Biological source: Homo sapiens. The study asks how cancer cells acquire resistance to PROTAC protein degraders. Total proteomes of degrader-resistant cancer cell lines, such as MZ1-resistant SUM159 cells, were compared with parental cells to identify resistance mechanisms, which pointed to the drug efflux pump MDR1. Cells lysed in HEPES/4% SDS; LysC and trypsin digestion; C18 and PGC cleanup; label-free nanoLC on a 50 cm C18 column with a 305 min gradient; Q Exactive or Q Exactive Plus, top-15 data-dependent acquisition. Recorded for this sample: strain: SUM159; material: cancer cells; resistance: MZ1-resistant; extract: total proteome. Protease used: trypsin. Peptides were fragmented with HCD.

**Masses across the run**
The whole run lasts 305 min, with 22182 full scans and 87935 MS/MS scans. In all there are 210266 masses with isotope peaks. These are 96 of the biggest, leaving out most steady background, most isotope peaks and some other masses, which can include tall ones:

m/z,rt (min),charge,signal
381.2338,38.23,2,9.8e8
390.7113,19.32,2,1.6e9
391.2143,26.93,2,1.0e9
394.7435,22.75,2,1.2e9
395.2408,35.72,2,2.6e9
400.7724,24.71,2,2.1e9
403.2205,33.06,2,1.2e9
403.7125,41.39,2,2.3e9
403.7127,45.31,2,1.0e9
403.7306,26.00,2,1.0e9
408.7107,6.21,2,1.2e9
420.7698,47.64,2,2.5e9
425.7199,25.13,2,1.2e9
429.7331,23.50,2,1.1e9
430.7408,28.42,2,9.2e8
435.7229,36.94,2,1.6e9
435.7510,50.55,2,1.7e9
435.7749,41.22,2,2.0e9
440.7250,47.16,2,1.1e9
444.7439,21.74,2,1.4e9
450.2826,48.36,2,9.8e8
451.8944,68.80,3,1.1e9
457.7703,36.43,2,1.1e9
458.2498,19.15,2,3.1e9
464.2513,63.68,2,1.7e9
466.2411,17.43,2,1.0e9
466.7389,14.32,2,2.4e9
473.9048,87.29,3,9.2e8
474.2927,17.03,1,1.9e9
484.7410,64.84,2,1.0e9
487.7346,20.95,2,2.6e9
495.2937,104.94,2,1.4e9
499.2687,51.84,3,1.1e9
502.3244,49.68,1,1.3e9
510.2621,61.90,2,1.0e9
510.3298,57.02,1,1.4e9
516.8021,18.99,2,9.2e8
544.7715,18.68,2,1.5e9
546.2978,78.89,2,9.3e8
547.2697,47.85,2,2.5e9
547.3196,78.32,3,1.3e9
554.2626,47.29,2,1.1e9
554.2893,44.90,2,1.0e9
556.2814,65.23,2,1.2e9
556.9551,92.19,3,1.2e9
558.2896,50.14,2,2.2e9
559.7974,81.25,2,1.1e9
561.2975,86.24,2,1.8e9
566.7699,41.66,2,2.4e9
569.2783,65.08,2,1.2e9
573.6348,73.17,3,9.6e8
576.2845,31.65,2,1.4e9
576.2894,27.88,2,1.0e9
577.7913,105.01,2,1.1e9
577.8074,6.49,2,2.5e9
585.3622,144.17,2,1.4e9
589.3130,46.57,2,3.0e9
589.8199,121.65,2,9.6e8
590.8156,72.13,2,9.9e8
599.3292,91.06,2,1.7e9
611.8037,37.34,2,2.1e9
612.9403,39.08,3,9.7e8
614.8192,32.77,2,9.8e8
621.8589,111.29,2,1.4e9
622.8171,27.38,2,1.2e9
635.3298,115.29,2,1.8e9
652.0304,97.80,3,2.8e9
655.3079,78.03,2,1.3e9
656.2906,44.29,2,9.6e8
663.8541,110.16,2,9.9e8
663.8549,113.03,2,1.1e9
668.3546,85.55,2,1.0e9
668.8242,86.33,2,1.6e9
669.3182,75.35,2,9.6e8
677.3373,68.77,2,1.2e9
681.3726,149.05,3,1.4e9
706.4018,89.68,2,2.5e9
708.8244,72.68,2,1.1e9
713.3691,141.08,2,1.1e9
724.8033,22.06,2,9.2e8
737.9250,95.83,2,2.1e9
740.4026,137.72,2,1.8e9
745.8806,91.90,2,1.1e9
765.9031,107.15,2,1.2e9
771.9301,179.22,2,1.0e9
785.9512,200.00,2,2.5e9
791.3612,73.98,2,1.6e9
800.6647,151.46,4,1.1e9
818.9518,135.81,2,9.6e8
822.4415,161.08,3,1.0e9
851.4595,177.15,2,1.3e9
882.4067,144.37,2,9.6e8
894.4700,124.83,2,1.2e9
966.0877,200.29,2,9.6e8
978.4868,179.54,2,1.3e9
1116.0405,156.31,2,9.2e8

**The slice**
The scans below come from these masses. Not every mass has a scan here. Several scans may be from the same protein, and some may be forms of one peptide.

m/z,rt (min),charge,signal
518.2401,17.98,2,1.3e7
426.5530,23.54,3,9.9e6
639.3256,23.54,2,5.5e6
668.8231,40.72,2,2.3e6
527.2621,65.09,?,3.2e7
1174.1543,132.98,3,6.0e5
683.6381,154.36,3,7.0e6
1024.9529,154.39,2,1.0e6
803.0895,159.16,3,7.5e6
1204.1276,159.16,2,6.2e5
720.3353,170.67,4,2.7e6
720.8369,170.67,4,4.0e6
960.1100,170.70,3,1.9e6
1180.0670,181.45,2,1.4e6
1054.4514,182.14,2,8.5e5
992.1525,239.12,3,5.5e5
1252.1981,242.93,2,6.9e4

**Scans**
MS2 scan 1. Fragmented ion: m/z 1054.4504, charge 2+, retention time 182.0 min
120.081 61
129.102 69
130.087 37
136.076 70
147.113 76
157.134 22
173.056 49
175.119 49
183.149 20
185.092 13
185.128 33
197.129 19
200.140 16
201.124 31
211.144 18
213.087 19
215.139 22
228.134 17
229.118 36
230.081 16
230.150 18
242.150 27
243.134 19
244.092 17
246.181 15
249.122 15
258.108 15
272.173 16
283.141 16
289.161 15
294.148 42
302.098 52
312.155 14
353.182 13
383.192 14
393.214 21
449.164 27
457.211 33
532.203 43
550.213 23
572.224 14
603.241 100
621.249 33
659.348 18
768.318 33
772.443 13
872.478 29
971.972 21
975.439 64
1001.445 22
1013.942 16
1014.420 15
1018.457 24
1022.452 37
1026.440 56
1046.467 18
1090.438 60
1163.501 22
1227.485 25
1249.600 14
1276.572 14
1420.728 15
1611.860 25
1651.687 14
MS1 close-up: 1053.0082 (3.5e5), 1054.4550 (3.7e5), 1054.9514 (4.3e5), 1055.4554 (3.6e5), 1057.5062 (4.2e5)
What each peak is: 147.113 (y1); 294.148 (y2); 457.211 (y3); 1090.438 (y8); 1227.485 (y9); 173.056 (b1); 302.098 (b2); 449.164 (b3); 550.213 (b4); 621.249 (b5); 768.318 (b6); 1018.457 (b8); 1651.687 (b13); 129.102 (y1-H2O); 130.087 (y1-NH3); 230.150 (y2-CH4SO); 393.214 (y3-CH4SO); 1026.440 (y8-CH4SO); 1163.501 (y9-CH4SO); 532.203 (b4-H2O); 603.241 (b5-H2O); 1022.452 (parent-CH4SO^2); 249.122 (internal FT); 120.081 (Imm-F); 136.076 (Imm-Y)
Candidate: (+43.01)-EEFTAFLHPEEYDYM(+15.99)K
Certainty: fairly confident, 90%
From: Calumenin (CALU, O43852)

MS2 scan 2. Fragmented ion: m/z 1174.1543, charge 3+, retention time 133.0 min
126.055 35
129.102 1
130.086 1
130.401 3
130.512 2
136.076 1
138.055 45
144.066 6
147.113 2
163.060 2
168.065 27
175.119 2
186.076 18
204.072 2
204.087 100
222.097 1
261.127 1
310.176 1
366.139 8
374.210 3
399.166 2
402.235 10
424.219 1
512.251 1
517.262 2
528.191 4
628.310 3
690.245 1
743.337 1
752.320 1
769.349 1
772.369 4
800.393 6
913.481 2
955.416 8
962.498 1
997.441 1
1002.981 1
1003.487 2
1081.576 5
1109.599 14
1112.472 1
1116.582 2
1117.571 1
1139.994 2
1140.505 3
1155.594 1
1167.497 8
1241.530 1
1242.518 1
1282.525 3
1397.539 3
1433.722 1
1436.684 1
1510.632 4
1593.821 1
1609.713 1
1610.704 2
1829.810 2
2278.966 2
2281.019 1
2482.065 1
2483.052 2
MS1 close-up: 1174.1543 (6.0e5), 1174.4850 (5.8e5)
What each peak is: 147.113 (y1); 310.176 (y2); 424.219 (y3); 628.310 (y5); 743.337 (y6); 955.416 (y8); 1167.497 (y10); 1282.525 (y11); 1397.539 (y12); 1510.632 (y13); 1609.713 (y14); 769.349 (b7); 129.102 (y1-H2O); 130.086 (y1-NH3); 752.320 (b7-NH3); 138.055 (ox HexNAc fragment); 144.066 (ox HexNAc fragment); 168.065 (ox HexNAc-2H2O); 186.076 (ox HexNAc-H2O); 204.087 (ox HexNAc); 366.139 (ox HexHexNAc); 528.191 (ox Hex2HexNAc); 1139.994 (Y0^2); 1241.530 (Y1^2); 2278.966 (Y0); 2482.065 (Y1); 136.076 (Imm-Y); 1140.505 (Y0^2 iso1); 1610.704 (y14 iso1); 2483.052 (Y1 iso1)
Candidate: NATYGYVLDDPDPDDGFNYK carrying about 1241 Da of N-glycan of unsettled composition
Certainty: fairly confident, 90%
From: Calumenin (CALU, O43852)

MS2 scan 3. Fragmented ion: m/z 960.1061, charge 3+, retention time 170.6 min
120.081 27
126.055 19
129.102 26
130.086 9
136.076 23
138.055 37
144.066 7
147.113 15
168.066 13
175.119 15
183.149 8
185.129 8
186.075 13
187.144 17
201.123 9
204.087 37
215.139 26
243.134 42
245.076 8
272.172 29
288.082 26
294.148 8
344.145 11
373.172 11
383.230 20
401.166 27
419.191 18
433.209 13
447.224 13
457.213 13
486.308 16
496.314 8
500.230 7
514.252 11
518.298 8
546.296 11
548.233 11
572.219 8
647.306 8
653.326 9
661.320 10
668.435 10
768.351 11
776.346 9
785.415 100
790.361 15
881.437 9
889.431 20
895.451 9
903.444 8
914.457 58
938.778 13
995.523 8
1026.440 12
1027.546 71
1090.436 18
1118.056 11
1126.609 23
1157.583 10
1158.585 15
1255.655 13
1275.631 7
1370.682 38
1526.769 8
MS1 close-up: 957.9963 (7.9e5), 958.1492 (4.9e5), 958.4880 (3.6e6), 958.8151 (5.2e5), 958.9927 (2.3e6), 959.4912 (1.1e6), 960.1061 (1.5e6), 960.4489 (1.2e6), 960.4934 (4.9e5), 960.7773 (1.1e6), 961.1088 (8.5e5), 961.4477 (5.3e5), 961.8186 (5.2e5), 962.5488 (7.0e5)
Compared with scan 1, the neutral mass is about 770.41 Da heavier. The peaks in common include scan 1's y1, y2, y3 and y8.
What each peak is: 147.113 (y1); 294.148 (y2); 457.213 (y3); 1090.436 (y8); 288.082 (b3); 401.166 (b4); 514.252 (b5); 129.102 (y1-H2O); 130.086 (y1-NH3); 1026.440 (y8-CH4SO); 373.172 (a4); 938.778 (parent-CH4SO^3); 120.081 (Imm-F); 136.076 (Imm-Y)
Candidate: DGDLIATKEEFTAFLHPEEYDYM(+15.99)K
Certainty: fairly confident, 90%
From: Calumenin (CALU, O43852)

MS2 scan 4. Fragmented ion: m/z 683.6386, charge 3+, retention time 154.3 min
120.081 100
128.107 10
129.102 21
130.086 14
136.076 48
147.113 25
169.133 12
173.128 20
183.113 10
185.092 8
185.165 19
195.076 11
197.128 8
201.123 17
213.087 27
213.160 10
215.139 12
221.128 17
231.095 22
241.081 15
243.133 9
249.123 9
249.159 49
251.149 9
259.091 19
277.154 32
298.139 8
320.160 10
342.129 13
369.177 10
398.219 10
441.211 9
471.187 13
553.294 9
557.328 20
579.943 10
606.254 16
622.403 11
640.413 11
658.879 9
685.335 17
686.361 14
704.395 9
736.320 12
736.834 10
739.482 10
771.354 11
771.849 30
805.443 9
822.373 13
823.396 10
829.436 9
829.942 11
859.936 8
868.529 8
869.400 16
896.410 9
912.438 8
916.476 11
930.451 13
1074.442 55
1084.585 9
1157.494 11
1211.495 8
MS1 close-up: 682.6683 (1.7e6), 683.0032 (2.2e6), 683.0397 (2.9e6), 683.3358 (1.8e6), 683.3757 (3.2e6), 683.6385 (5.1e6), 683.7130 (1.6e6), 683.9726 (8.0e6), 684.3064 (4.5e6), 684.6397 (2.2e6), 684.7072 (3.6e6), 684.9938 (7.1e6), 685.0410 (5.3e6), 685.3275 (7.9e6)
What each peak is: 147.113 (y1); 441.211 (y3); 1074.442 (y8); 1211.495 (y9); 606.254 (y9^2); 771.849 (y12^2); 822.373 (y13^2); 259.091 (b2); 129.102 (y1-H2O); 130.086 (y1-NH3); 241.081 (b2-H2O); 231.095 (a2); 320.160 (internal FTA); 398.219 (internal FLH); 120.081 (Imm-F); 136.076 (Imm-Y)
Candidate: EEFTAFLHPEEYDYMK
Certainty: confident, 99%
From: Calumenin (CALU, O43852)

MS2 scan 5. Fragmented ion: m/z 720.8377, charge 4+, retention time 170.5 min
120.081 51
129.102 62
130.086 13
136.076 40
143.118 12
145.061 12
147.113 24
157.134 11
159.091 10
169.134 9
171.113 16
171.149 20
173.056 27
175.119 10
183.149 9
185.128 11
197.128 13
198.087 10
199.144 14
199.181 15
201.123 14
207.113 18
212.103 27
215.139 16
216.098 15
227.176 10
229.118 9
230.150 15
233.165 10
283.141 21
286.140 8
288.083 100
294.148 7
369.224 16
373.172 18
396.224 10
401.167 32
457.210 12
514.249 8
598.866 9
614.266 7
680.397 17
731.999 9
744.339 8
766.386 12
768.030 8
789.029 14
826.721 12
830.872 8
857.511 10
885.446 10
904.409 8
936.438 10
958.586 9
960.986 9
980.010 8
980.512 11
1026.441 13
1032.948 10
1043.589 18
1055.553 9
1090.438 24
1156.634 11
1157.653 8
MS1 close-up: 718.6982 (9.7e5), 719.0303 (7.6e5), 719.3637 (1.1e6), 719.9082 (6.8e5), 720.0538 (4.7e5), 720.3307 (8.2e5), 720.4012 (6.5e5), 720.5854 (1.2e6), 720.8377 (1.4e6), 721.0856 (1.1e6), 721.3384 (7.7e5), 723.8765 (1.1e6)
What each peak is: 147.113 (y1); 294.148 (y2); 457.210 (y3); 1090.438 (y8); 1032.948 (y16^2); 789.029 (y19^3); 826.721 (y20^3); 173.056 (b2); 288.083 (b3); 401.167 (b4); 514.249 (b5); 129.102 (y1-H2O); 130.086 (y1-NH3); 230.150 (y2-CH4SO); 1026.441 (y8-CH4SO); 145.061 (a2); 373.172 (a4); 286.140 (internal GDL); 120.081 (Imm-F); 136.076 (Imm-Y)
Candidate: DGDLIATKEEFTAFLHPEEYDYM(+15.99)K via the M+2 peak
Certainty: fairly confident, 90%
From: Calumenin (CALU, O43852)

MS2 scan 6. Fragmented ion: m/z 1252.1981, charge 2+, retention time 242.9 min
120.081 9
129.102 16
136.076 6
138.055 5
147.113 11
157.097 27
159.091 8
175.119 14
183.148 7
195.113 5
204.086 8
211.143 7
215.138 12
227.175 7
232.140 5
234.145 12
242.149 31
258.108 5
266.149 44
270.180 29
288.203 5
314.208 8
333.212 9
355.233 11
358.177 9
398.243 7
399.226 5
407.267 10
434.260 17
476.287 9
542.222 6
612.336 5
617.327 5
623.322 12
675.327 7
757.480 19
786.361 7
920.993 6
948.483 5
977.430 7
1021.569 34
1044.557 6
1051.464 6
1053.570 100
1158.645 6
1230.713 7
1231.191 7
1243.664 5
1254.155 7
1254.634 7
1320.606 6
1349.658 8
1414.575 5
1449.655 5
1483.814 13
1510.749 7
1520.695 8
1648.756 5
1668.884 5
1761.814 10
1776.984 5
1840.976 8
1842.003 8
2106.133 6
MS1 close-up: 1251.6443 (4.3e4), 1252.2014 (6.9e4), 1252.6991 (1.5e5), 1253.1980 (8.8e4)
What each peak is: 147.113 (y1); 234.145 (y2); 333.212 (y3); 434.260 (y4); 757.480 (y7); 1158.645 (y10); 1483.814 (y13); 1840.976 (y16); 920.993 (y16^2); 2106.133 (y19); 1053.570 (y19^2); 157.097 (b1); 270.180 (b2); 398.243 (b3); 1776.984 (y16-CH4SO); 1021.569 (y19-CH4SO^2); 1044.557 (y19-H2O^2); 129.102 (a1); 1243.664 (parent-NH3^2); 183.148 (internal PI-CO); 195.113 (internal PP); 211.143 (internal PI); 215.138 (internal LT); 227.175 (internal LL); 242.149 (internal LQ); 266.149 (internal PPA); 314.208 (internal LTV); 358.177 (internal PIM(+15.99)); 476.287 (internal PPAPI); 623.322 (internal PPAPIM(+15.99)); 159.091 (Imm-W)
Candidate: (+43.01)-LLQPPAPIM(+15.99)PLDTNWPLLTVSK
Certainty: fairly confident, 85%
From: Coatomer subunit alpha (COPA, P53621)

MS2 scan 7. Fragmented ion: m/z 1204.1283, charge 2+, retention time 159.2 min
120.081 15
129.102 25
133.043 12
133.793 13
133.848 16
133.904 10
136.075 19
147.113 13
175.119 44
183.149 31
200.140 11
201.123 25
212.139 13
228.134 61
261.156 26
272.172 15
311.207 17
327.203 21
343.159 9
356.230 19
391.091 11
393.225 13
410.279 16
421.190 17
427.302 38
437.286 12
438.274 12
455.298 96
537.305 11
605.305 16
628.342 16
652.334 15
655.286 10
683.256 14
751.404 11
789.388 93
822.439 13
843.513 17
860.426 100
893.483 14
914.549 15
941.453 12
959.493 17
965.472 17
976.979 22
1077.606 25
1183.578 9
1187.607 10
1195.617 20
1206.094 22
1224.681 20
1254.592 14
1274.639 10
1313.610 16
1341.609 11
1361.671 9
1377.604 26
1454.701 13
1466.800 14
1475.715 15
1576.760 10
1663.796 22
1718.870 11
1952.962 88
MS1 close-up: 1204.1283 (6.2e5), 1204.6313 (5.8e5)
What each peak is: 175.119 (y1); 843.513 (y8); 914.549 (y9); 1077.606 (y10); 1224.681 (y11); 1466.800 (y13); 1952.962 (y17); 976.979 (y17^2); 356.230 (b3); 455.298 (b4); 941.453 (b8); 1183.578 (b10); 437.286 (b4-H2O); 438.274 (b4-NH3); 1313.610 (b11-NH3); 1475.715 (b12-H2O); 427.302 (a4); 1195.617 (parent-NH3^2); 327.203 (internal VQV); 120.081 (Imm-F); 133.043 (Imm-C(cam)); 136.075 (Imm-Y)
Candidate: KVQVPNC(+57.02)DEIFYAGTGNLLLR
Certainty: fairly confident, 90%
From: Coatomer subunit alpha (COPA, P53621)

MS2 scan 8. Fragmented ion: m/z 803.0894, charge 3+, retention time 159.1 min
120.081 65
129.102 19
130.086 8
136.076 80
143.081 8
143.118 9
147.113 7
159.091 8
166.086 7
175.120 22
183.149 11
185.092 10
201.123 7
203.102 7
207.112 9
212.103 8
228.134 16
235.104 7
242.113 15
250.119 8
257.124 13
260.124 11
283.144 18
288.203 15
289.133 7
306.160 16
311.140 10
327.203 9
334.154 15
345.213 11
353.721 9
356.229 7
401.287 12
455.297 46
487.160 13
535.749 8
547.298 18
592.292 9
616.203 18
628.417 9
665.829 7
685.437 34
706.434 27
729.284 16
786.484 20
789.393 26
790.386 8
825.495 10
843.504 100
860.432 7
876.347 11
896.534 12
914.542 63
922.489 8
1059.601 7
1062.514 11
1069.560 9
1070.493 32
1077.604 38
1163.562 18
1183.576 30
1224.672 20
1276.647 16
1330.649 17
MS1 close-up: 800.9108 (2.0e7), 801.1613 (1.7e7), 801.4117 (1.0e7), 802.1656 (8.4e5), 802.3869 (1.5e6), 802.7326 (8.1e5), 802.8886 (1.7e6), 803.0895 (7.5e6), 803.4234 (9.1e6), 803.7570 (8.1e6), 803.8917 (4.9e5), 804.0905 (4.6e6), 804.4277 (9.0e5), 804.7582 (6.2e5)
The same neutral mass as scan 7, in a different charge state and at about the same time. The peaks in common include that scan's b3, b4, b10, y1, y8, y9, y10 and y11.
What each peak is: 175.120 (y1); 288.203 (y2); 401.287 (y3); 628.417 (y5); 685.437 (y6); 786.484 (y7); 843.504 (y8); 914.542 (y9); 1077.604 (y10); 1224.672 (y11); 356.229 (b3); 455.297 (b4); 1070.493 (b9); 535.749 (b9^2); 1183.576 (b10); 592.292 (b10^2); 1330.649 (b11); 665.829 (b11^2); 825.495 (y8-H2O); 896.534 (y9-H2O); 1059.601 (y10-H2O); 212.103 (internal PN); 228.134 (internal VQ); 283.144 (internal FY-CO); 311.140 (internal FY); 327.203 (internal VQV); 487.160 (internal PNC(+57.02)D); 616.203 (internal PNC(+57.02)DE); 729.284 (internal PNC(+57.02)DEI); 120.081 (Imm-F); 136.076 (Imm-Y)
Candidate: KVQVPNC(+57.02)DEIFYAGTGNLLLR
Certainty: confident, 99%
From: Coatomer subunit alpha (COPA, P53621)

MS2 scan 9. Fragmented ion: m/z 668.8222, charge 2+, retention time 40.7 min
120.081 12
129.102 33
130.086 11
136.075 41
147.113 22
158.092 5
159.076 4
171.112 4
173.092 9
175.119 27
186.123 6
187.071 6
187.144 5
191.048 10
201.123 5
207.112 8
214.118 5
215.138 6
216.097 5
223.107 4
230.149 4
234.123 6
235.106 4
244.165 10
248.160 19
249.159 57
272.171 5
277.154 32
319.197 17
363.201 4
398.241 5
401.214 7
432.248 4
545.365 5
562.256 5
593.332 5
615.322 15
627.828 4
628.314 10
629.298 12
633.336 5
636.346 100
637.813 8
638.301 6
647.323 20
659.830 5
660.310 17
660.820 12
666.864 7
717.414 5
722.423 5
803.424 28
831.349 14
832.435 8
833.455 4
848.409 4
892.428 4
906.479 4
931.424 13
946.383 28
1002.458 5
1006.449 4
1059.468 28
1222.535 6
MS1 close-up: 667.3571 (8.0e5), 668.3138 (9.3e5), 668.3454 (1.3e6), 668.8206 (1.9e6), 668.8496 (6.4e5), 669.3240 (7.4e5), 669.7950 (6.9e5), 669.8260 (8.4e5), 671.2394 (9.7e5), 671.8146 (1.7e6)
What each peak is: 147.113 (y1); 248.160 (y2); 319.197 (y3); 545.365 (y5); 717.414 (y7); 832.435 (y8); 191.048 (b1); 129.102 (y1-H2O); 130.086 (y1-NH3); 230.149 (y2-H2O); 660.310 (parent-NH3^2)
Candidate: (+43.01)-M(+15.99)ADKDGDLIATK
Certainty: fairly confident, 90%
From: Calumenin (CALU, O43852)

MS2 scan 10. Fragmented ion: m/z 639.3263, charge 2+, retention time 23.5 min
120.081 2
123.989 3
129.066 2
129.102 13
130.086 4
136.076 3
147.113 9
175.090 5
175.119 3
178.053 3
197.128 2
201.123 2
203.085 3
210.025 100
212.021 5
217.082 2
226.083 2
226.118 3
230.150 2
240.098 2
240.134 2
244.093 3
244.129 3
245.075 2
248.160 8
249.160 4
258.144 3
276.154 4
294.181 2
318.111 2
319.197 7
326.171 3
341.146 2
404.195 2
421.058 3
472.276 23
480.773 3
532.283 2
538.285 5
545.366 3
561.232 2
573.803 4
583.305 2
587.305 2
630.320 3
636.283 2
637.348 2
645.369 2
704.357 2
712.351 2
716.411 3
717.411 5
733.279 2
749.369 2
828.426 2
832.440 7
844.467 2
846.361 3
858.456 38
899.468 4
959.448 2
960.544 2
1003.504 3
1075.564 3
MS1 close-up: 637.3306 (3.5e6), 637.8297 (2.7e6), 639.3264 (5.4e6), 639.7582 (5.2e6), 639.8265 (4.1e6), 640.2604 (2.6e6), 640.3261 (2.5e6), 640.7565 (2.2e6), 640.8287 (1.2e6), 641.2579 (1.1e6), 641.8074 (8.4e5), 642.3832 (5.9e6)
Against scan 9, the neutral mass is about 58.99 Da lighter. The peaks in common include that scan's y1, y2, y3, y5, y7 and y8.
What each peak is: 147.113 (y1); 248.160 (y2); 319.197 (y3); 545.366 (y5); 717.411 (y7); 832.440 (y8); 960.544 (y9); 480.773 (y9^2); 1075.564 (y10); 538.285 (y10^2); 573.803 (y11^2); 203.085 (b2); 318.111 (b3); 561.232 (b5); 733.279 (b7); 846.361 (b8); 959.448 (b9); 129.102 (y1-H2O); 130.086 (y1-NH3); 230.150 (y2-H2O); 175.090 (a2); 630.320 (parent-H2O^2)
Candidate: MADKDGDLIATK
Certainty: confident, 99%
From: Calumenin (CALU, O43852)

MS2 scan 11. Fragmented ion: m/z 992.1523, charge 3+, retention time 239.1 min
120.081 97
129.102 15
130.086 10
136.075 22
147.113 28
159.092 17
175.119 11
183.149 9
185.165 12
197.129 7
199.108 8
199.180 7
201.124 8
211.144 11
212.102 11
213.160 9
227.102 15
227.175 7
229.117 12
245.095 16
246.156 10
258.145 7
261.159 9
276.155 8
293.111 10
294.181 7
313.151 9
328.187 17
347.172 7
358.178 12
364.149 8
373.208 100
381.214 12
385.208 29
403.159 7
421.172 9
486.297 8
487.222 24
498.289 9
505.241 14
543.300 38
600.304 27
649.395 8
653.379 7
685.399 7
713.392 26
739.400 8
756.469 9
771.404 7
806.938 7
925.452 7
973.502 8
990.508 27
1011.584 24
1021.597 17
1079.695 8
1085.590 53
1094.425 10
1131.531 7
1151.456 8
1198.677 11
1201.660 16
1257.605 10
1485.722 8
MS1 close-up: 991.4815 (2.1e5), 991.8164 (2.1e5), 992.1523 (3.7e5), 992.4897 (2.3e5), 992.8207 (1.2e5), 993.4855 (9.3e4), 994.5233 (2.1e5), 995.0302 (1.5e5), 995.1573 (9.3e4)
What each peak is: 147.113 (y1); 276.155 (y2); 373.208 (y3); 486.297 (y4); 1085.590 (y9); 543.300 (y9^2); 1198.677 (y10); 293.111 (b2); 1151.456 (b10); 129.102 (y1-H2O); 130.086 (y1-NH3); 258.145 (y2-H2O); 1021.597 (y9-CH4SO); 183.149 (internal LP-CO); 199.108 (internal PE-CO); 199.180 (internal LL-CO); 211.144 (internal LP); 227.102 (internal PE); 227.175 (internal LL); 245.095 (internal PM(+15.99)); 261.159 (internal FL); 347.172 (internal AAGF); 358.178 (internal LPM(+15.99)); 364.149 (internal FTD); 403.159 (internal EWS); 421.172 (internal GFTD); 487.222 (internal PM(+15.99)LE); 600.304 (internal PM(+15.99)LEL); 713.392 (internal PM(+15.99)LELI); 120.081 (Imm-F); 136.075 (Imm-Y); 159.092 (Imm-W)
Candidate: YEWSQEEAAGFTDFLLPM(+15.99)LELIPEK via the M+2 peak
Certainty: fairly confident, 90%
From: SRSF protein kinase 1 (SRPK1, Q96SB4)

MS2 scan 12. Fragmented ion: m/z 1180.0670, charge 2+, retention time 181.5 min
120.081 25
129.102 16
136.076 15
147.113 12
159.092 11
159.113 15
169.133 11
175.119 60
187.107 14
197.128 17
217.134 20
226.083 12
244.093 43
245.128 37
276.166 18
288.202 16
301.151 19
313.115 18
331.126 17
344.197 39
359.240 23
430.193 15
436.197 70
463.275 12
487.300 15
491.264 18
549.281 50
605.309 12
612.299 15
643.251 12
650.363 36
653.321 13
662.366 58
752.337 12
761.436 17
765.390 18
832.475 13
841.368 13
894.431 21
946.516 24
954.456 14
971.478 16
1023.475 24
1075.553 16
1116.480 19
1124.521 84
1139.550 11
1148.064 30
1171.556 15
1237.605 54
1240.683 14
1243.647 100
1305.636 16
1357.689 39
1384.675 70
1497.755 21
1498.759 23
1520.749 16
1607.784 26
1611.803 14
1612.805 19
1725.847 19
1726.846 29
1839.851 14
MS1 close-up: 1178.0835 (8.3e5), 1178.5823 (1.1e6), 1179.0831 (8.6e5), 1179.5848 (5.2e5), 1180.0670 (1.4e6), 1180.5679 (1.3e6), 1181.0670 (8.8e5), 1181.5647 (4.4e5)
What each peak is: 175.119 (y1); 276.166 (y2); 436.197 (y3); 549.281 (y4); 662.366 (y5); 761.436 (y6); 832.475 (y7); 946.516 (y8); 1075.553 (y9); 1243.647 (y11); 1357.689 (y12); 1520.749 (y13); 1607.784 (y14); 245.128 (b2); 344.197 (b3); 491.264 (b4); 605.309 (b5); 752.337 (b6); 1116.480 (b9); 217.134 (a2); 1148.064 (parent-CH4SO^2); 1171.556 (parent-NH3^2); 169.133 (internal PV-CO); 197.128 (internal PV); 226.083 (internal EN-H2O); 244.093 (internal EN); 120.081 (Imm-F); 136.076 (Imm-Y)
Candidate: FPVFNM(+15.99)SYNPAENAVLLC(+57.02)TR
Certainty: confident, 99%
From: Coatomer subunit alpha (COPA, P53621)

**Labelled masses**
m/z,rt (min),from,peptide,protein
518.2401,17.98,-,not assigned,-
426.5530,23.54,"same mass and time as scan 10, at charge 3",MADKDGDLIATK,CALU
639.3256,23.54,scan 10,MADKDGDLIATK,CALU
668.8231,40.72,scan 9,(+43.01)-M(+15.99)ADKDGDLIATK,CALU
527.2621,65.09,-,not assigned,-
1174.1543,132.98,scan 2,NATYGYVLDDPDPDDGFNYK plus an N-glycan near 1241 Da; its composition is open,CALU
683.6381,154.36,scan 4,EEFTAFLHPEEYDYMK,CALU
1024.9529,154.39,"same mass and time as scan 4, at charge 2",EEFTAFLHPEEYDYMK,CALU
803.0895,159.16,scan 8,KVQVPNC(+57.02)DEIFYAGTGNLLLR,COPA
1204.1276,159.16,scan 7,KVQVPNC(+57.02)DEIFYAGTGNLLLR,COPA
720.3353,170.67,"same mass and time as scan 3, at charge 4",DGDLIATKEEFTAFLHPEEYDYM(+15.99)K,CALU
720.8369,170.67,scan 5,DGDLIATKEEFTAFLHPEEYDYM(+15.99)K via the M+2 peak,CALU
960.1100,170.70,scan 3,DGDLIATKEEFTAFLHPEEYDYM(+15.99)K,CALU
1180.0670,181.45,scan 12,FPVFNM(+15.99)SYNPAENAVLLC(+57.02)TR,COPA
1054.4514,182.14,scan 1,(+43.01)-EEFTAFLHPEEYDYM(+15.99)K,CALU
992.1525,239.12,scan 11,YEWSQEEAAGFTDFLLPM(+15.99)LELIPEK via the M+2 peak,SRPK1
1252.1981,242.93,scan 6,(+43.01)-LLQPPAPIM(+15.99)PLDTNWPLLTVSK,COPA

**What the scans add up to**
- Scans 1, 2, 3, 4, 5, 9 and 10: 4 peptides of Calumenin (CALU, O43852). These scans cover residues 131-150 and 162-189 of its 315 residues.
- Scans 6, 7, 8 and 12: 3 peptides of Coatomer subunit alpha (COPA, P53621). These scans cover residues 363-382, 447-467 and 794-815 of its 1224 residues.